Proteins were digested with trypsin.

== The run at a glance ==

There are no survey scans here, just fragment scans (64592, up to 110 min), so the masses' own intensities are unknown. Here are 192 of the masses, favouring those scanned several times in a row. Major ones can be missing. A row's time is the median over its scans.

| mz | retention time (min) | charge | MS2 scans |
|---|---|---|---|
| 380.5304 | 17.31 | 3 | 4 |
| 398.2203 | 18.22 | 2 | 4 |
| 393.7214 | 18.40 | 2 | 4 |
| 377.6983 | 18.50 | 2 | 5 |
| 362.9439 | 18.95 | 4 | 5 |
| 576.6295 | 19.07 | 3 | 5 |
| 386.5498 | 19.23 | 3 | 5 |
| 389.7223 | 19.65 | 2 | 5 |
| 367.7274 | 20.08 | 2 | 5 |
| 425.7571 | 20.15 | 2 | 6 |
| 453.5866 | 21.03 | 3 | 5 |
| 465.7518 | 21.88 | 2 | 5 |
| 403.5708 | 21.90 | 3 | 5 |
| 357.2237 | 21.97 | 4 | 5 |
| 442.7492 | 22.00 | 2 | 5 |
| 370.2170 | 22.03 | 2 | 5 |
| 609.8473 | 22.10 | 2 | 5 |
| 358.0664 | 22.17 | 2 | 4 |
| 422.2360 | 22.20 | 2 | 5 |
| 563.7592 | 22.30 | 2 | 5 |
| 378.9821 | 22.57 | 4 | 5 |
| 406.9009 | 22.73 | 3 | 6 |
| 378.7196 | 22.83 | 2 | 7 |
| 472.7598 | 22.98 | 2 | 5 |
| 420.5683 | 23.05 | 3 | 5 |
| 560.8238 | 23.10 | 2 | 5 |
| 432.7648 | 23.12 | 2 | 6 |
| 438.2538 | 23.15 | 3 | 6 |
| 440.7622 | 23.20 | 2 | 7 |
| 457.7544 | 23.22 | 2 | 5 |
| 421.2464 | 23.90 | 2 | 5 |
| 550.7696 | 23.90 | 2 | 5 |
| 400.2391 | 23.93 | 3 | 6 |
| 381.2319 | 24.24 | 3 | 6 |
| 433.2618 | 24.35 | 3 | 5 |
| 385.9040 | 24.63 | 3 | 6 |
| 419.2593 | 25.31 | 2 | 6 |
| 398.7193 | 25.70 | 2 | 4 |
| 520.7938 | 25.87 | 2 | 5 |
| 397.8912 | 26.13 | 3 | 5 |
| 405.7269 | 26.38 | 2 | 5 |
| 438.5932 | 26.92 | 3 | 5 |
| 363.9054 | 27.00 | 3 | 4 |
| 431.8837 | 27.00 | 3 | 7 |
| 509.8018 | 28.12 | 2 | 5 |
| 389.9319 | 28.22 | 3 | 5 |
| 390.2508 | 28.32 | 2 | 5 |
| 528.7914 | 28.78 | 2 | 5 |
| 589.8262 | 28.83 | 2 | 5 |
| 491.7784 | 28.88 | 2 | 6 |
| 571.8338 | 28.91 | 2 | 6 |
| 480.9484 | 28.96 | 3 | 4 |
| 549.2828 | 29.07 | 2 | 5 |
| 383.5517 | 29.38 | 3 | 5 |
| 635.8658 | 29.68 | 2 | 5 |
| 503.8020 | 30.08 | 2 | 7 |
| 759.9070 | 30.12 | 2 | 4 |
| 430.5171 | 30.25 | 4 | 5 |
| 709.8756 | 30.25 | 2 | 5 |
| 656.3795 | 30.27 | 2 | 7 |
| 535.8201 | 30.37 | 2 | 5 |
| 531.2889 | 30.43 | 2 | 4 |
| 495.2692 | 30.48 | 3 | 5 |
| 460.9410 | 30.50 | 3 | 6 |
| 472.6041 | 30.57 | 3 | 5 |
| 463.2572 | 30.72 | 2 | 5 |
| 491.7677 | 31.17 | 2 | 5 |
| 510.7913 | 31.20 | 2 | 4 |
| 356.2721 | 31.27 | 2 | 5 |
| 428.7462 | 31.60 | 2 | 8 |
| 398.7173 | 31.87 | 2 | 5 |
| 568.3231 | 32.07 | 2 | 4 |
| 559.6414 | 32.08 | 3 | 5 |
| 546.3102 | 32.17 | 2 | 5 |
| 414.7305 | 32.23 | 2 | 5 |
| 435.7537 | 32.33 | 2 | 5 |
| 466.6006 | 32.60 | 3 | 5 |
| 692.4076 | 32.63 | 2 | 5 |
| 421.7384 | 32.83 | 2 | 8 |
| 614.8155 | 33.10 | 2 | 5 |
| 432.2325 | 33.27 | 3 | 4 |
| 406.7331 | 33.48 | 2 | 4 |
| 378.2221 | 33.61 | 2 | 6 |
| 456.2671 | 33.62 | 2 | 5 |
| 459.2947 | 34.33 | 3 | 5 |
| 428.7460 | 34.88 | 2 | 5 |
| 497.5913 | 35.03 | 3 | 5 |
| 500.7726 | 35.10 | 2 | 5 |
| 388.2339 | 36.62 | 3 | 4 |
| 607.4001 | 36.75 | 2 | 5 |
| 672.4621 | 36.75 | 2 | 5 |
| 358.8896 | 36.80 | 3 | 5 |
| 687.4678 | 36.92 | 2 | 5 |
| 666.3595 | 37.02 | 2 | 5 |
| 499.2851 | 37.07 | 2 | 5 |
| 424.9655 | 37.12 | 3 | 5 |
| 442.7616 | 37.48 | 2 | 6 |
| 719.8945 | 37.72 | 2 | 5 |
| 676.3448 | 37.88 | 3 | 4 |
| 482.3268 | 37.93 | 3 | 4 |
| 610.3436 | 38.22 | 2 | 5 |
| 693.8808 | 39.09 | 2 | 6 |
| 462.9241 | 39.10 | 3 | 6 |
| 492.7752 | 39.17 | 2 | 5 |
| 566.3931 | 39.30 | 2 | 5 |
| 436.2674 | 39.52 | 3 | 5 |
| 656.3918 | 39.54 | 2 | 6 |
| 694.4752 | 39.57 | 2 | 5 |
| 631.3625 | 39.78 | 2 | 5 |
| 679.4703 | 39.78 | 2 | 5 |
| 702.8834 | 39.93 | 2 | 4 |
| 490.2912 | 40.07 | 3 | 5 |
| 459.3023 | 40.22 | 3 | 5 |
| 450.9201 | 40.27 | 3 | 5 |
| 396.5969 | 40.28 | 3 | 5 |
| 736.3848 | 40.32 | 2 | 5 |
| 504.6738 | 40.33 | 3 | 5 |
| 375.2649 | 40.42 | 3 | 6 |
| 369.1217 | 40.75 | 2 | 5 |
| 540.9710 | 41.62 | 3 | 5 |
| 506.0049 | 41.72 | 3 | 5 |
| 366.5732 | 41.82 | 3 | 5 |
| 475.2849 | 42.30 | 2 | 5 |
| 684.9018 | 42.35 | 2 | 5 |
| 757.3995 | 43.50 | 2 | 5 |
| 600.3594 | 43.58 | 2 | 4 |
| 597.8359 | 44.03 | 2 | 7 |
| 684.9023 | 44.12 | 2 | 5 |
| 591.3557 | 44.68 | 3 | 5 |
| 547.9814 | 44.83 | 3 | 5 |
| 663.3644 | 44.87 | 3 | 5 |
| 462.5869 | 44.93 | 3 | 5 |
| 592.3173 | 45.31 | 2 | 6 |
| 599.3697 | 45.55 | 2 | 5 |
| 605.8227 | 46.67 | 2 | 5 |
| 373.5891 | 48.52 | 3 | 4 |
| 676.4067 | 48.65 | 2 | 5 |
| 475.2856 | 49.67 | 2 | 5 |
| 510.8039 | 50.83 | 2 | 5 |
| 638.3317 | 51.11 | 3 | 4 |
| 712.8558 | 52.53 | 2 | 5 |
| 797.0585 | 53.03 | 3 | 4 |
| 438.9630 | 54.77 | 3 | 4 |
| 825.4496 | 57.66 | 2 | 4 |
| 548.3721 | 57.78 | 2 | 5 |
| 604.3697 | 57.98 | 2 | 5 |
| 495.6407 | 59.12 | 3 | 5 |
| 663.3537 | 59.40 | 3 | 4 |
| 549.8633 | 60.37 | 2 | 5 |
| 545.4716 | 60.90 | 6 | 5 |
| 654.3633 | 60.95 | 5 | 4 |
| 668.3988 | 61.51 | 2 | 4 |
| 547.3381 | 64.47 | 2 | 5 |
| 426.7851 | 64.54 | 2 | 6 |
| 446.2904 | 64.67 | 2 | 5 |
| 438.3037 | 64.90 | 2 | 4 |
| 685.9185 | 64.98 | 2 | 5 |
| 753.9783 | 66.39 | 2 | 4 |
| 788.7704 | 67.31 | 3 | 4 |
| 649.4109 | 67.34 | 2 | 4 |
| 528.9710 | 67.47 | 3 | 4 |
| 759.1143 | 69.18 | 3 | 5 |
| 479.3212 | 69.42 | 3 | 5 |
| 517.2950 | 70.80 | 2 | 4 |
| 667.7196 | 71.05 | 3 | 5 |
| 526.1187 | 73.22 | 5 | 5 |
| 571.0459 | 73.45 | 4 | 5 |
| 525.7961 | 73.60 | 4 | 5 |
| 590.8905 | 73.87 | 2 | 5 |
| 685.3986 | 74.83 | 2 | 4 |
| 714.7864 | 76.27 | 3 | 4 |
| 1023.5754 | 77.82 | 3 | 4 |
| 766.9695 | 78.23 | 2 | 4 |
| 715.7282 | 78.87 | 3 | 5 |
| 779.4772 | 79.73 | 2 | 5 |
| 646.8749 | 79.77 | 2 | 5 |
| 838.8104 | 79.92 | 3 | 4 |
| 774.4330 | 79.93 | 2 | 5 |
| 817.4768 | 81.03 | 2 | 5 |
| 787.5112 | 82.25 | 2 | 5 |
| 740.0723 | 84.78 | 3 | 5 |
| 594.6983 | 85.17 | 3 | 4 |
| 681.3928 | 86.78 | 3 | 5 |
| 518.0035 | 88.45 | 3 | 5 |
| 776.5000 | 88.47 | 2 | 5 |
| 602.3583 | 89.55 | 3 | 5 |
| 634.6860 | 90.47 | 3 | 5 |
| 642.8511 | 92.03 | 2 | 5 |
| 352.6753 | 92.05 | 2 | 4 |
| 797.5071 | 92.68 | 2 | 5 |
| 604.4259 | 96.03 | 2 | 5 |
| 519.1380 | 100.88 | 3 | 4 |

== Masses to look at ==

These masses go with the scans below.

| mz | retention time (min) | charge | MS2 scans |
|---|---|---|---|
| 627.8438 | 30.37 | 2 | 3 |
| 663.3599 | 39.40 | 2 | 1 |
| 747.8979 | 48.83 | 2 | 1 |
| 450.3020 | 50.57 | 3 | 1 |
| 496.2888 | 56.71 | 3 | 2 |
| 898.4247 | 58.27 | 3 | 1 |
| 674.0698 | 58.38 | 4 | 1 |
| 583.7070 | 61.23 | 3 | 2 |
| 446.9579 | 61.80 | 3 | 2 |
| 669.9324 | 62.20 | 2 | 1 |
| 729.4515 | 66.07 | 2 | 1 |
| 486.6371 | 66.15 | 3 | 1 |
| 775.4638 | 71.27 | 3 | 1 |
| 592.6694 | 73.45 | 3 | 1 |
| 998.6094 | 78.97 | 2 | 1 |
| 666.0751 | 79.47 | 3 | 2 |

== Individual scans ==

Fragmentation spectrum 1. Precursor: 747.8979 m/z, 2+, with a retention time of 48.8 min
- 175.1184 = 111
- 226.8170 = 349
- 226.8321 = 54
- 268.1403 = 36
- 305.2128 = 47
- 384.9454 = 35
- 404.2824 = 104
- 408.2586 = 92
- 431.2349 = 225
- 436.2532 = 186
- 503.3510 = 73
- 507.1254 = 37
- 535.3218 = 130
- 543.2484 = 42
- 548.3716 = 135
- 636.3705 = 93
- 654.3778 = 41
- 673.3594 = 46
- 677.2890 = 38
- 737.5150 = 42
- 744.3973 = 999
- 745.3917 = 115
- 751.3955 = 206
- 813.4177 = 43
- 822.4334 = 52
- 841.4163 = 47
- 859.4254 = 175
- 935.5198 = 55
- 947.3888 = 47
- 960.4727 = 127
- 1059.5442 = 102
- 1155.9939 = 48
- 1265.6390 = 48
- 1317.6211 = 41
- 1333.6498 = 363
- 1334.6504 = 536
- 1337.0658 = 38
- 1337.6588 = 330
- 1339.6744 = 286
Assigned peaks: [(175.1184, "y1"), (431.2349, "y4"), (673.3594, "y6"), (744.3973, "y7"), (859.4254, "y8"), (960.4727, "y9"), (1059.5442, "y10"), (436.2532, "b1"), (535.3218, "b2"), (636.3705, "b3"), (751.3955, "b4"), (822.4334, "b5"), (935.5198, "b6"), (543.2484, "y5-NH3"), (841.4163, "y8-H2O"), (408.2586, "a1"), (305.2128, "tag ion")]
Proposed peptides: {"[+304.2071]-MVTN[+0.9840]AIEGAQR": 0.99}

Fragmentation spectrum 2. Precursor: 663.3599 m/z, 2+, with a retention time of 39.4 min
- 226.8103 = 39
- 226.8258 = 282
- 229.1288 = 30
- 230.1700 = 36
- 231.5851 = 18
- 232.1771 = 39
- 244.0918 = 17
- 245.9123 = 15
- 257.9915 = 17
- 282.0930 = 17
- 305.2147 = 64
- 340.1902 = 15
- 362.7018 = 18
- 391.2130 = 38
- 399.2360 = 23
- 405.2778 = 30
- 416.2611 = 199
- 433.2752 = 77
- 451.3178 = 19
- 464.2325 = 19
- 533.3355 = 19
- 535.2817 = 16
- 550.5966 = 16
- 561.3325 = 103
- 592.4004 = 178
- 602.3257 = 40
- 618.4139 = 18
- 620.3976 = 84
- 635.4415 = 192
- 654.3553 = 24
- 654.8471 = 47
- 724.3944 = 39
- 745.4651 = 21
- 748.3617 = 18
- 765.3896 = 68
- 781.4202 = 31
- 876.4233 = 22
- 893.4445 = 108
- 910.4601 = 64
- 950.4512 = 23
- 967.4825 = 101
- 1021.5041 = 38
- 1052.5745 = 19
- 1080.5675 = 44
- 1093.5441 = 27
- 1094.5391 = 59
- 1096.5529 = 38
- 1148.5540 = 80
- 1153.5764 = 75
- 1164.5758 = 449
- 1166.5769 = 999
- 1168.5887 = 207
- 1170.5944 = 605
Assigned peaks: [(416.2611, "y4"), (602.3257, "y6"), (765.3896, "y7"), (893.4445, "y8"), (433.2752, "b1"), (561.3325, "b2"), (724.3944, "b3"), (781.4202, "b4"), (910.4601, "b5"), (967.4825, "b6"), (1080.5675, "b7"), (229.1288, "y2-NH3"), (399.2360, "y4-NH3"), (748.3617, "y7-NH3"), (876.4233, "y8-NH3"), (950.4512, "b6-NH3"), (405.2778, "a1"), (533.3355, "a2"), (1052.5745, "a7"), (654.3553, "p-H2O^2+"), (654.8471, "p-NH3^2+"), (244.0918, "internal GEG"), (305.2147, "tag ion")]
Proposed peptides: {"[+304.2071]-QQYGEGLAR": 0.99}

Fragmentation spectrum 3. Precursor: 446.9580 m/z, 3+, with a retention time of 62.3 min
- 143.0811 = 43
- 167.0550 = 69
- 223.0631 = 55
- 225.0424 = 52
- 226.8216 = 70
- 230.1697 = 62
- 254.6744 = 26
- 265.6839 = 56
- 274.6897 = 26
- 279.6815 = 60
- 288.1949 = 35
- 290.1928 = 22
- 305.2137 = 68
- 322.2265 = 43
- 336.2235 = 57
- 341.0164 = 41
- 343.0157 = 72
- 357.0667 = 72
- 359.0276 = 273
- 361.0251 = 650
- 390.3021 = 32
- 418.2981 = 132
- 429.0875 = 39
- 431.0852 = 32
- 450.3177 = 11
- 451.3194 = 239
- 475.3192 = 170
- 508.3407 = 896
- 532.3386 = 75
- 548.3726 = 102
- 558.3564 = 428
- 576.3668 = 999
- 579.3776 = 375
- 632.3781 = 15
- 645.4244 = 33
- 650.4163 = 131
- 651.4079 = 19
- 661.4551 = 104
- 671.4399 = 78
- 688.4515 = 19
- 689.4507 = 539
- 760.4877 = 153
Assigned peaks: [(451.3194, "y1"), (508.3407, "y2"), (254.6744, "y2^2+"), (579.3776, "y3"), (290.1928, "y3^2+"), (650.4163, "y4"), (418.2981, "b1"), (475.3192, "b2"), (576.3668, "b3"), (689.4507, "b4"), (760.4877, "b5"), (558.3564, "b3-H2O"), (671.4399, "b4-H2O"), (390.3021, "a1"), (548.3726, "a3"), (661.4551, "a4"), (143.0811, "internal AA"), (305.2137, "tag ion")]
Proposed peptides: {"[+304.2071]-LGTLAAGK[+304.2071]": 0.99}

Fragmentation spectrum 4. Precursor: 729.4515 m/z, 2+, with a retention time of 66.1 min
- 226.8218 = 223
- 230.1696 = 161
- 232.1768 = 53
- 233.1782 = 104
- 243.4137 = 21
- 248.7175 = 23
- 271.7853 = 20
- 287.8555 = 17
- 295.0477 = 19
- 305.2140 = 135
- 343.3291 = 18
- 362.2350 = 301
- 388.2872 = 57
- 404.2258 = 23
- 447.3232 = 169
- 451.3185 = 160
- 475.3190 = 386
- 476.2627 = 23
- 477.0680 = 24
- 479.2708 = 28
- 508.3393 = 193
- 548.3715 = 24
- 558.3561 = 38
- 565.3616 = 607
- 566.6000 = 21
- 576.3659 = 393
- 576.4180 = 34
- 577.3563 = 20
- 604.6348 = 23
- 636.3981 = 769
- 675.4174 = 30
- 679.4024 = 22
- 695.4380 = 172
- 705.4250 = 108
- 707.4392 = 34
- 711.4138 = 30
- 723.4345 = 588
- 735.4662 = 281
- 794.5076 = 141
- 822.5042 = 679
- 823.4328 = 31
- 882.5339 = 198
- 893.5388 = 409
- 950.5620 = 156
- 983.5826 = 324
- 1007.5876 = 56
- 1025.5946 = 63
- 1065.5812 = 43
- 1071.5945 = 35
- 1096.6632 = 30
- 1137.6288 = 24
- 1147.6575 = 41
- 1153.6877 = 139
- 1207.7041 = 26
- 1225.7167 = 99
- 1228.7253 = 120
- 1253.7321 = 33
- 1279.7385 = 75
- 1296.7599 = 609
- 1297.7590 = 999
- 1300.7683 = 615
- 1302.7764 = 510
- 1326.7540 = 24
Assigned peaks: [(451.3185, "y1"), (508.3393, "y2"), (565.3616, "y3"), (636.3981, "y4"), (735.4662, "y5"), (882.5339, "y6"), (983.5826, "y7"), (1096.6632, "y8"), (362.2350, "b1"), (475.3190, "b2"), (576.3659, "b3"), (723.4345, "b4"), (822.5042, "b5"), (893.5388, "b6"), (950.5620, "b7"), (1007.5876, "b8"), (558.3561, "b3-H2O"), (705.4250, "b4-H2O"), (447.3232, "a2"), (548.3715, "a3"), (695.4380, "a4"), (794.5076, "a5"), (305.2140, "tag ion")]
Proposed peptides: {"[+304.2071]-GITFVAGGK[+304.2071]": 0.99}

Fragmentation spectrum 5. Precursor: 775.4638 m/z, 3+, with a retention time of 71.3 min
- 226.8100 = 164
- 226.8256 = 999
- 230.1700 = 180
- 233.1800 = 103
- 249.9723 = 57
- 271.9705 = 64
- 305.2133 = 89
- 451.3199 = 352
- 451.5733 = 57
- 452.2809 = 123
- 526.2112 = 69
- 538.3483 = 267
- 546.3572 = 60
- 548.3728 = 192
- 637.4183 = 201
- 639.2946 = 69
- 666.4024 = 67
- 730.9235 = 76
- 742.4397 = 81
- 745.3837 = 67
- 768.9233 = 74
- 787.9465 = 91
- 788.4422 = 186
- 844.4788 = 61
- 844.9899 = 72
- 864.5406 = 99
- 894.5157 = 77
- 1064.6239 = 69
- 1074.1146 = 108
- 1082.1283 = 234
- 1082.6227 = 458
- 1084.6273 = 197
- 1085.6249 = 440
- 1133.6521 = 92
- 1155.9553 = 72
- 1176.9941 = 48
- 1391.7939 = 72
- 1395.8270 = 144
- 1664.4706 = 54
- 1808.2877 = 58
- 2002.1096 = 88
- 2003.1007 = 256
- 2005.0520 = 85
Assigned peaks: [(451.3199, "y1"), (538.3483, "y2"), (637.4183, "y3"), (864.5406, "y5"), (1064.6239, "y7"), (452.2809, "b1"), (666.4024, "b6^2+"), (730.9235, "b7^2+"), (787.9465, "b8^2+"), (844.4788, "b9^2+"), (305.2133, "tag ion")]
Proposed peptides: {"[+304.2071]-FQTFK[+304.2071]AENIVSK[+304.2071]": 0.99}

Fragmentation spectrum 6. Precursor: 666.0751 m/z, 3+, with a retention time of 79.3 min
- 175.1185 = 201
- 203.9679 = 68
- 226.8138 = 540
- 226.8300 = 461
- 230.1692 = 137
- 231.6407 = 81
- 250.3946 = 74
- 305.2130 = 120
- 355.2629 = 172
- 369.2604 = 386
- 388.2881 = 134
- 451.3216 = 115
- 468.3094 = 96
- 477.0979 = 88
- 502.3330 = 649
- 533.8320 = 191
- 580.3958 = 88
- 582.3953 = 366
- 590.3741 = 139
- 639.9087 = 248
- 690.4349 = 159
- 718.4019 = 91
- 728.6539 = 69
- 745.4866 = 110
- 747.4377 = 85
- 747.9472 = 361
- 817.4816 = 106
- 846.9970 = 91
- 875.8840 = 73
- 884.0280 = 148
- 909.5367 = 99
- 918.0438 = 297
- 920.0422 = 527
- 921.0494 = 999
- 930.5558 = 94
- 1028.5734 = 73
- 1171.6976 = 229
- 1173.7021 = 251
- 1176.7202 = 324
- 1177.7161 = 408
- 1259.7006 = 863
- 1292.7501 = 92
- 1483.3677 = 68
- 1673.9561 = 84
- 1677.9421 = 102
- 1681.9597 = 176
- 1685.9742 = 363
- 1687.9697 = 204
Assigned peaks: [(175.1185, "y1"), (502.3330, "y4"), (718.4019, "y6"), (817.4816, "y7"), (930.5558, "y8"), (1259.7006, "y11"), (369.2604, "b1^2+"), (468.3094, "b3^2+"), (533.8320, "b4^2+"), (590.3741, "b5^2+"), (639.9087, "b6^2+"), (690.4349, "b7^2+"), (747.9472, "b8^2+"), (305.2130, "tag ion")]
Proposed peptides: {"[+304.2071]-K[+304.2071]PTMLVTDLTLR": 0.99}

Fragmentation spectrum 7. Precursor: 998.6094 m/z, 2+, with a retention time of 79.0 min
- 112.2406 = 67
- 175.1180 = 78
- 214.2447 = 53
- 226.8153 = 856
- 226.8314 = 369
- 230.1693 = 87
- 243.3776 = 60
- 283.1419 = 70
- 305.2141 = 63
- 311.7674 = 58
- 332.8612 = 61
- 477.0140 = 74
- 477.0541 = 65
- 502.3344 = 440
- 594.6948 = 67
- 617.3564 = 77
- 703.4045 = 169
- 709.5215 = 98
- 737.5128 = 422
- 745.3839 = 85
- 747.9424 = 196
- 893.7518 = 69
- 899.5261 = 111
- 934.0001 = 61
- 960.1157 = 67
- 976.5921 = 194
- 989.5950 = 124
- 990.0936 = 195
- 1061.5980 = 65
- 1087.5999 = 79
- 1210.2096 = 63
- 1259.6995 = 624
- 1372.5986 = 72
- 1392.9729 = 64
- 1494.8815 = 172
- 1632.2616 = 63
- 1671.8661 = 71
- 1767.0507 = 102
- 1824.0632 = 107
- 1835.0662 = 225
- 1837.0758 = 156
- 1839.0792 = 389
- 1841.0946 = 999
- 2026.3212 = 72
The same neutral mass as scan 6, in a different charge state and at about the same time. Shared peaks include scan 6's b8^2+, y1, y4 and y11.
Assigned peaks: [(175.1180, "y1"), (502.3344, "y4"), (617.3564, "y5"), (1061.5980, "y9"), (1259.6995, "y11"), (737.5128, "b1"), (1494.8815, "b8"), (747.9424, "b8^2+"), (709.5215, "a1"), (989.5950, "p-H2O^2+"), (990.0936, "p-NH3^2+"), (305.2141, "tag ion")]
Proposed peptides: {"[+304.2071]-K[+304.2071]PTMLVTDLTLR": 0.90}

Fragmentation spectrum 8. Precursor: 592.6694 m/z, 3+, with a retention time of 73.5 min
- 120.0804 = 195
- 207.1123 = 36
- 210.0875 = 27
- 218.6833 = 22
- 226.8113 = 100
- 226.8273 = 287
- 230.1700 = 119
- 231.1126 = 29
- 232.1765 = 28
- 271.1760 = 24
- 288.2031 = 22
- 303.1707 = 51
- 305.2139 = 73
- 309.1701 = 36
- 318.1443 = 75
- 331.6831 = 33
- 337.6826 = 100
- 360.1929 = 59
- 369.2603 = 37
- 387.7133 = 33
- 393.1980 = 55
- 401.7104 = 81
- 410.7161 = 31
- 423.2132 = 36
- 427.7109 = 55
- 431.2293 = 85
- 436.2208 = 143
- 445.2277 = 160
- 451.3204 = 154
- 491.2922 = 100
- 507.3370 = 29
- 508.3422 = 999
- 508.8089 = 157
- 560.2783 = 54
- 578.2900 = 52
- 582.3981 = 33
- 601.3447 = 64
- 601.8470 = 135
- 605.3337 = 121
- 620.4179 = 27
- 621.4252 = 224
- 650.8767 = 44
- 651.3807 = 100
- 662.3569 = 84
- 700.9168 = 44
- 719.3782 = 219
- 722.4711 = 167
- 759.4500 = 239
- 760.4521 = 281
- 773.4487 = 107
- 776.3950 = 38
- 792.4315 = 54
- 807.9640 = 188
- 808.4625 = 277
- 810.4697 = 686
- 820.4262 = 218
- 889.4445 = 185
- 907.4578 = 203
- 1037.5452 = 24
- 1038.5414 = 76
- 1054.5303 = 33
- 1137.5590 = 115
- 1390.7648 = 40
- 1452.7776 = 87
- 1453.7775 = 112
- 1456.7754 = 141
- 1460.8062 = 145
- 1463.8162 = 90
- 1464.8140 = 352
Assigned peaks: [(451.3204, "y1"), (508.3422, "y2"), (621.4252, "y3"), (722.4711, "y4"), (491.2922, "b1"), (605.3337, "b2"), (662.3569, "b3"), (719.3782, "b4"), (820.4262, "b5"), (907.4578, "b6"), (1054.5303, "b7"), (889.4445, "b6-H2O"), (1137.5590, "b8-H2O"), (792.4315, "a5"), (120.0804, "imm(F)"), (305.2139, "tag ion")]
Proposed peptides: {"[+304.2071]-WNGGTSFTLGK[+304.2071]": 0.99}

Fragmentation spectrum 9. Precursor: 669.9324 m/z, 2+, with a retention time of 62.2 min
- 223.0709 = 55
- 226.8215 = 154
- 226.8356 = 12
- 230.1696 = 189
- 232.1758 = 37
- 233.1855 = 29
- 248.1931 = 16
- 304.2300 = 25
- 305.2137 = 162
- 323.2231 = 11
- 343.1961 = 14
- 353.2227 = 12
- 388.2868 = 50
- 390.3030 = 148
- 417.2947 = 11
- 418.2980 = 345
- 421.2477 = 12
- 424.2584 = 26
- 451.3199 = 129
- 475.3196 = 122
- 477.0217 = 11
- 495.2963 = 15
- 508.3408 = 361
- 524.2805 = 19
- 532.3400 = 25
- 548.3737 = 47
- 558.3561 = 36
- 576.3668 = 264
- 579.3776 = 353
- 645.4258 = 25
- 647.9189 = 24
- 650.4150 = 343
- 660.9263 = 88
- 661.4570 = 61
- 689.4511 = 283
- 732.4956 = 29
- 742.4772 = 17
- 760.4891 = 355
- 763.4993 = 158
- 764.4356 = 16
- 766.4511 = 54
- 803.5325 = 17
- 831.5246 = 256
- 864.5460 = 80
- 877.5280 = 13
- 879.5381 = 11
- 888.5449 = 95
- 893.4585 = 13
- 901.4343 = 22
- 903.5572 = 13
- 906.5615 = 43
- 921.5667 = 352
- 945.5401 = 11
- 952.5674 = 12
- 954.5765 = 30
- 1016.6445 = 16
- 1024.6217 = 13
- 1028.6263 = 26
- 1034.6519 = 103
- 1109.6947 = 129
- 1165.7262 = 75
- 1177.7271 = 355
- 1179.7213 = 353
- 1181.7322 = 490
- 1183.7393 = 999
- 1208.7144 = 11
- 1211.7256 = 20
The same neutral mass as scan 3, at another charge and at about the same time. Shared peaks include scan 3's b2, b3, b4, b5, y1, y2, y3 and y4.
Assigned peaks: [(451.3199, "y1"), (508.3408, "y2"), (579.3776, "y3"), (650.4150, "y4"), (763.4993, "y5"), (864.5460, "y6"), (921.5667, "y7"), (418.2980, "b1"), (475.3196, "b2"), (576.3668, "b3"), (689.4511, "b4"), (760.4891, "b5"), (831.5246, "b6"), (888.5449, "b7"), (903.5572, "y7-H2O"), (558.3561, "b3-H2O"), (742.4772, "b5-H2O"), (390.3030, "a1"), (548.3737, "a3"), (661.4570, "a4"), (732.4956, "a5"), (803.5325, "a6"), (660.9263, "p-H2O^2+"), (343.1961, "internal GTLA"), (305.2137, "tag ion")]
Proposed peptides: {"[+304.2071]-LGTLAAGK[+304.2071]": 0.99}

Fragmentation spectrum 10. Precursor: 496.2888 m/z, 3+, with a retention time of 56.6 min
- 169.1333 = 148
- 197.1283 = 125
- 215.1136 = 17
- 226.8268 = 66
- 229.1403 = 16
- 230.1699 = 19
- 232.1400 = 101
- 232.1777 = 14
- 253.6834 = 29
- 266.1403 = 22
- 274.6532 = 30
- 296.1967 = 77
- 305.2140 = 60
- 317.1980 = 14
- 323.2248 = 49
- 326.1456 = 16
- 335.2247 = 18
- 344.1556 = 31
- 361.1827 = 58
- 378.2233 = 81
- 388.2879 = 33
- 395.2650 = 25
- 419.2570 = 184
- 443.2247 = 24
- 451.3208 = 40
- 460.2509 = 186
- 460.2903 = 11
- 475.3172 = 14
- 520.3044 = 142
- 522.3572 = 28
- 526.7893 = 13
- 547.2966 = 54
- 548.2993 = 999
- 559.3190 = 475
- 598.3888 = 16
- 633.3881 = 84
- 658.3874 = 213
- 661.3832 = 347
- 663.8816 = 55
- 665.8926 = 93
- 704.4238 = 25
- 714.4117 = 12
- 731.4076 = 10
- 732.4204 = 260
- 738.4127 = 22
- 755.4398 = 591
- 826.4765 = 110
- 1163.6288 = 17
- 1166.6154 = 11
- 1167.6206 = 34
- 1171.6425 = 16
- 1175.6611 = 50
Assigned peaks: [(232.1400, "y2"), (361.1827, "y3"), (460.2509, "y4"), (559.3190, "y5"), (658.3874, "y6"), (755.4398, "y7"), (378.2233, "y7^2+"), (826.4765, "y8"), (419.2570, "b1"), (548.2993, "b2"), (661.3832, "b3"), (732.4204, "b4"), (215.1136, "y2-NH3"), (344.1556, "y3-NH3"), (443.2247, "y4-NH3"), (738.4127, "y7-NH3"), (714.4117, "b4-H2O"), (520.3044, "a2"), (633.3881, "a3"), (704.4238, "a4"), (169.1333, "internal PV-CO"), (197.1283, "internal PV"), (296.1967, "internal PVV"), (395.2650, "internal PVVV"), (305.2140, "tag ion")]
Proposed peptides: {"[+304.2071]-NEIAPVVVEGR": 0.99}

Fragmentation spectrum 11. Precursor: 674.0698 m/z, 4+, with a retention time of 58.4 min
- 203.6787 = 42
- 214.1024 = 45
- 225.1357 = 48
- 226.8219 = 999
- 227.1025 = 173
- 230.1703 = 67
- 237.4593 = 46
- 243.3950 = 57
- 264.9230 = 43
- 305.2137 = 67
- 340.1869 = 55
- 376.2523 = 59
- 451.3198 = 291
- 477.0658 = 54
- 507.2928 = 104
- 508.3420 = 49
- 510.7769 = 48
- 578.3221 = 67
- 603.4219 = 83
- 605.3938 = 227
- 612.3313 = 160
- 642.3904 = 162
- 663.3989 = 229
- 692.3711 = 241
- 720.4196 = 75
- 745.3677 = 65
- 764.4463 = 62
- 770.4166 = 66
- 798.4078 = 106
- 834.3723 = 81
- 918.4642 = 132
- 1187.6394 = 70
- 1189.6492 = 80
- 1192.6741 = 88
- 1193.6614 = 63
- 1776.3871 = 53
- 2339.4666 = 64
Assigned peaks: [(451.3198, "y1"), (508.3420, "y2"), (605.3938, "y3"), (720.4196, "y4"), (510.7769, "y6^2+"), (834.3723, "y12^2+"), (612.3313, "b3"), (798.4078, "b4"), (770.4166, "a4"), (305.2137, "tag ion")]
Proposed peptides: {"[+304.2071]-YSGWVESSDNDEHYDPGK[+304.2071]": 0.90}

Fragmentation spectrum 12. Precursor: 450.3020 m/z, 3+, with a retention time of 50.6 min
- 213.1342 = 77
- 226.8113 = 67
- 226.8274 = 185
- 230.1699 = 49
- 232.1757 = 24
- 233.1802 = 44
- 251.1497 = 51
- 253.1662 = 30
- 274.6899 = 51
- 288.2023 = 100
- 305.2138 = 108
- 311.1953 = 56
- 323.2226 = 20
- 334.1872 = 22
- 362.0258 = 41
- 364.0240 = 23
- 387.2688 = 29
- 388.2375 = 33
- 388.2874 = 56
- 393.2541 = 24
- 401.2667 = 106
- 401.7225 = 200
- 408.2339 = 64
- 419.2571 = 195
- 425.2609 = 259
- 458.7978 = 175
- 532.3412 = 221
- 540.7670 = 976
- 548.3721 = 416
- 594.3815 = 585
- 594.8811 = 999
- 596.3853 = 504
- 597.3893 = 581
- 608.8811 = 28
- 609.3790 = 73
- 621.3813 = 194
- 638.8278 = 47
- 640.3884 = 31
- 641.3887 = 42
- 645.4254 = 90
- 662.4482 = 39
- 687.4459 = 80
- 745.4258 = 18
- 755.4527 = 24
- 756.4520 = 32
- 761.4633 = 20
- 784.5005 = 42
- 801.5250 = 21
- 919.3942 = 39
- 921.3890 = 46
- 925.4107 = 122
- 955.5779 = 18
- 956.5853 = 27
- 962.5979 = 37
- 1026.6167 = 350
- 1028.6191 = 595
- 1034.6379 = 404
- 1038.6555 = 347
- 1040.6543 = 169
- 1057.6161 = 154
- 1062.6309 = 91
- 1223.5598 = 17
Assigned peaks: nothing assigned
Proposed peptides: not identified

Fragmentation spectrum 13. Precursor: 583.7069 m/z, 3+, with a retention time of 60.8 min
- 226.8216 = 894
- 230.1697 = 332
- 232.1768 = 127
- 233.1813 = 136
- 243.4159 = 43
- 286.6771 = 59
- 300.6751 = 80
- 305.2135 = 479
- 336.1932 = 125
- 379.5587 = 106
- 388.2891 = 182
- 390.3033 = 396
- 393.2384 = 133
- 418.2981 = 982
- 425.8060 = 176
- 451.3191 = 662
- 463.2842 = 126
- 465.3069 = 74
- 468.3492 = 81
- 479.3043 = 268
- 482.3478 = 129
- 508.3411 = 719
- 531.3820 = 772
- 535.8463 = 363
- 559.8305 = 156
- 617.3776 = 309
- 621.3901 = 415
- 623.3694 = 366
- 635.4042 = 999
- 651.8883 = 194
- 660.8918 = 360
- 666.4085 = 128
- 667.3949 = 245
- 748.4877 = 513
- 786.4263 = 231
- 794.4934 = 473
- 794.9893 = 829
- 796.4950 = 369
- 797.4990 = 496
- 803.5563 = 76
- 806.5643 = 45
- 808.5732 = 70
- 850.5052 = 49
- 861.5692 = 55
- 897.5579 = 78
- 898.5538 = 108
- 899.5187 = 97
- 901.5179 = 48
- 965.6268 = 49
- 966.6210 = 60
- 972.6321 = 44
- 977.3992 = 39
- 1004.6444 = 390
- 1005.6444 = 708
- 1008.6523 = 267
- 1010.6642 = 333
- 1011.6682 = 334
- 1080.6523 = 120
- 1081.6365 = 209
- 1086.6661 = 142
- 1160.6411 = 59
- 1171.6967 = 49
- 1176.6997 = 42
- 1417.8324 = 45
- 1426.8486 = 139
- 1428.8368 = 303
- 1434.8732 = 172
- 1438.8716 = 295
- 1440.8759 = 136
Assigned peaks: [(451.3191, "y1"), (508.3411, "y2"), (623.3694, "y3"), (786.4263, "y4"), (899.5187, "y5"), (666.4085, "y6^2+"), (418.2981, "b1"), (425.8060, "b2^2+"), (482.3478, "b3^2+"), (621.3901, "b5^2+"), (390.3033, "a1"), (305.2135, "tag ion")]
Proposed peptides: {"[+304.2071]-LK[+304.2071]LYN[+0.9840]GK[+304.2071]": 0.99}

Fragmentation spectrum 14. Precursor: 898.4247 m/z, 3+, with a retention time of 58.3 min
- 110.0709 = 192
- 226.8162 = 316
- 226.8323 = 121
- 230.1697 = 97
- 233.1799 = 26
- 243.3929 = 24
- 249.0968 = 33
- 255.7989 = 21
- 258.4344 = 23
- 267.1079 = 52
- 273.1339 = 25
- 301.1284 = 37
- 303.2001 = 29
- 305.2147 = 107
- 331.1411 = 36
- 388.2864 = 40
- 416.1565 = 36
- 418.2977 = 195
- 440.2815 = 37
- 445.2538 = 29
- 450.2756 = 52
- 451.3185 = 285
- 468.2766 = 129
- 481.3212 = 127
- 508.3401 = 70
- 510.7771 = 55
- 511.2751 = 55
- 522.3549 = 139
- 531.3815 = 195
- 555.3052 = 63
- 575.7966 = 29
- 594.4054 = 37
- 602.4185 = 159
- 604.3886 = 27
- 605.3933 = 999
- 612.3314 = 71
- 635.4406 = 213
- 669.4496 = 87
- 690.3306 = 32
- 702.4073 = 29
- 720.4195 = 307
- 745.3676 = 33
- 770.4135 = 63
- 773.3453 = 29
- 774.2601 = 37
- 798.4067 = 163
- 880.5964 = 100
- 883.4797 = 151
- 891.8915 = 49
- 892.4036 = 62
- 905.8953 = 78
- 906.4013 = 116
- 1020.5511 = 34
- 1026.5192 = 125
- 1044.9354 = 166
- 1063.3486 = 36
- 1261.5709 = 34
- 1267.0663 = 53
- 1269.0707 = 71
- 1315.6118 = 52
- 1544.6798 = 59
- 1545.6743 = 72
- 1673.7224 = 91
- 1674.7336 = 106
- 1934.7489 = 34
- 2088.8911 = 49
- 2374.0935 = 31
Same neutral mass as scan 11, in a different charge state and at about the same time. Recurring here: that scan's b3, b4, y1, y2, y3, y4 and y6^2+.
Assigned peaks: [(451.3185, "y1"), (508.3401, "y2"), (605.3933, "y3"), (303.2001, "y3^2+"), (720.4195, "y4"), (883.4797, "y5"), (1020.5511, "y6"), (510.7771, "y6^2+"), (468.2766, "b1"), (555.3052, "b2"), (612.3314, "b3"), (798.4067, "b4"), (1026.5192, "b6"), (1315.6118, "b9"), (1544.6798, "b11"), (1673.7224, "b12"), (905.8953, "b13^2+"), (2088.8911, "b15"), (1044.9354, "b15^2+"), (702.4073, "y4-H2O"), (440.2815, "a1"), (770.4135, "a4"), (249.0968, "internal EH-H2O"), (267.1079, "internal EH"), (273.1339, "internal HY-CO"), (301.1284, "internal HY"), (331.1411, "internal SGW"), (416.1565, "internal HYD"), (110.0709, "imm(H)"), (305.2147, "tag ion"), (511.2751, "y6^2+ 13C"), (906.4013, "b13^2+ 13C"), (1545.6743, "b11 13C"), (1674.7336, "b12 13C")]
Proposed peptides: {"[+304.2071]-YSGWVESSDNDEHYDPGK[+304.2071]": 0.99}

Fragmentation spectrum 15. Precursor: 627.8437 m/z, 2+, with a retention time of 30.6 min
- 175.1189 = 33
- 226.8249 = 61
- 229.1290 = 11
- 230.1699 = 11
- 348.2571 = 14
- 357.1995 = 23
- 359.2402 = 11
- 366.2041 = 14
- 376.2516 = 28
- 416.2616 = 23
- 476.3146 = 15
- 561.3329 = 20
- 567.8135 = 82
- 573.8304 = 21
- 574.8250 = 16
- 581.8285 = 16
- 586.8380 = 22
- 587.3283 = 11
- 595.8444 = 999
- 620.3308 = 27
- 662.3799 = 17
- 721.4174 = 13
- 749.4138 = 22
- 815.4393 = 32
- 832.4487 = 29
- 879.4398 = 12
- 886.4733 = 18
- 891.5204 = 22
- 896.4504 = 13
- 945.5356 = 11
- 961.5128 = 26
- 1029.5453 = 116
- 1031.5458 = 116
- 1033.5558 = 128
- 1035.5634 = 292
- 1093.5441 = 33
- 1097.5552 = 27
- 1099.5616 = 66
Assigned peaks: [(175.1189, "y1"), (359.2402, "y3"), (879.4398, "y8"), (376.2516, "b1"), (561.3329, "b3"), (662.3799, "b4"), (749.4138, "b5"), (896.4504, "b6"), (229.1290, "y2-NH3"), (815.4393, "y8-CH4SO"), (832.4487, "b6-CH4SO"), (945.5356, "b7-CH4SO"), (348.2571, "a1"), (721.4174, "a5"), (595.8444, "p-CH4SO^2+")]
Proposed peptides: {"[+304.2071]-AGQTSM[+15.9949]IAR": 0.90}

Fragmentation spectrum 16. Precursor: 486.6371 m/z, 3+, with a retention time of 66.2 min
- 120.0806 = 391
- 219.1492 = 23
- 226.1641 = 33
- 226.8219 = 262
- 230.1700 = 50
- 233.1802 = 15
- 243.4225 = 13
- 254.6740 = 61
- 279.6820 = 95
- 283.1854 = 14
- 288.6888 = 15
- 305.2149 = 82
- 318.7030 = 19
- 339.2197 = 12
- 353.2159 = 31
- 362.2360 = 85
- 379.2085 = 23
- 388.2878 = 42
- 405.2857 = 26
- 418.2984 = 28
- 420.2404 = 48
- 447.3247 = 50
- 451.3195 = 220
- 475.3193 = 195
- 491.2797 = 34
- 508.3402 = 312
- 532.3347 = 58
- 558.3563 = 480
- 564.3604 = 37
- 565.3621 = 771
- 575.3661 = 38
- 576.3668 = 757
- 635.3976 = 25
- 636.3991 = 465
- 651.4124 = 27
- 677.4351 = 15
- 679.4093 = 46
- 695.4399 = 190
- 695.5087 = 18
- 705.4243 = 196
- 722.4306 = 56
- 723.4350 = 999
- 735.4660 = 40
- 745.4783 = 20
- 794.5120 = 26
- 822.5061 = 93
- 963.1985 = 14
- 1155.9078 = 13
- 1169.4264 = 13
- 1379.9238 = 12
The same neutral mass as scan 4, in a different charge state and at about the same time. Recurring here: scan 4's b3, b4, b5, y1, y2, y3, y4 and y5.
Assigned peaks: [(451.3195, "y1"), (226.1641, "y1^2+"), (508.3402, "y2"), (254.6740, "y2^2+"), (565.3621, "y3"), (283.1854, "y3^2+"), (636.3991, "y4"), (318.7030, "y4^2+"), (735.4660, "y5"), (362.2360, "b1"), (475.3193, "b2"), (576.3668, "b3"), (723.4350, "b4"), (822.5061, "b5"), (558.3563, "b3-H2O"), (705.4243, "b4-H2O"), (447.3247, "a2"), (695.4399, "a4"), (794.5120, "a5"), (120.0806, "imm(F)"), (305.2149, "tag ion")]
Proposed peptides: {"[+304.2071]-GITFVAGGK[+304.2071]": 0.99}

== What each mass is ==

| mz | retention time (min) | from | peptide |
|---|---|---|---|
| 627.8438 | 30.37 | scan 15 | [+304.2071]-AGQTSM[+15.9949]IAR |
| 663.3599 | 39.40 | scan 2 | [+304.2071]-QQYGEGLAR |
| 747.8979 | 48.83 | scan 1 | [+304.2071]-MVTN[+0.9840]AIEGAQR |
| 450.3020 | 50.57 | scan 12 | unlabelled |
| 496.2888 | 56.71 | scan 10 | [+304.2071]-NEIAPVVVEGR |
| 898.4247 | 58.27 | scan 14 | [+304.2071]-YSGWVESSDNDEHYDPGK[+304.2071] |
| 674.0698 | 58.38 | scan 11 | [+304.2071]-YSGWVESSDNDEHYDPGK[+304.2071] |
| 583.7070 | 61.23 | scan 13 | [+304.2071]-LK[+304.2071]LYN[+0.9840]GK[+304.2071] |
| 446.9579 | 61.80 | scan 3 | [+304.2071]-LGTLAAGK[+304.2071] |
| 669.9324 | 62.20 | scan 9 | [+304.2071]-LGTLAAGK[+304.2071] |
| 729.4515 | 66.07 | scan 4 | [+304.2071]-GITFVAGGK[+304.2071] |
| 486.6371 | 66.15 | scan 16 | [+304.2071]-GITFVAGGK[+304.2071] |
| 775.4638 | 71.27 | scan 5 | [+304.2071]-FQTFK[+304.2071]AENIVSK[+304.2071] |
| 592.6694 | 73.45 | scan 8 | [+304.2071]-WNGGTSFTLGK[+304.2071] |
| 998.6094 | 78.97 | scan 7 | [+304.2071]-K[+304.2071]PTMLVTDLTLR |
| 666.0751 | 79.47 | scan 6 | [+304.2071]-K[+304.2071]PTMLVTDLTLR |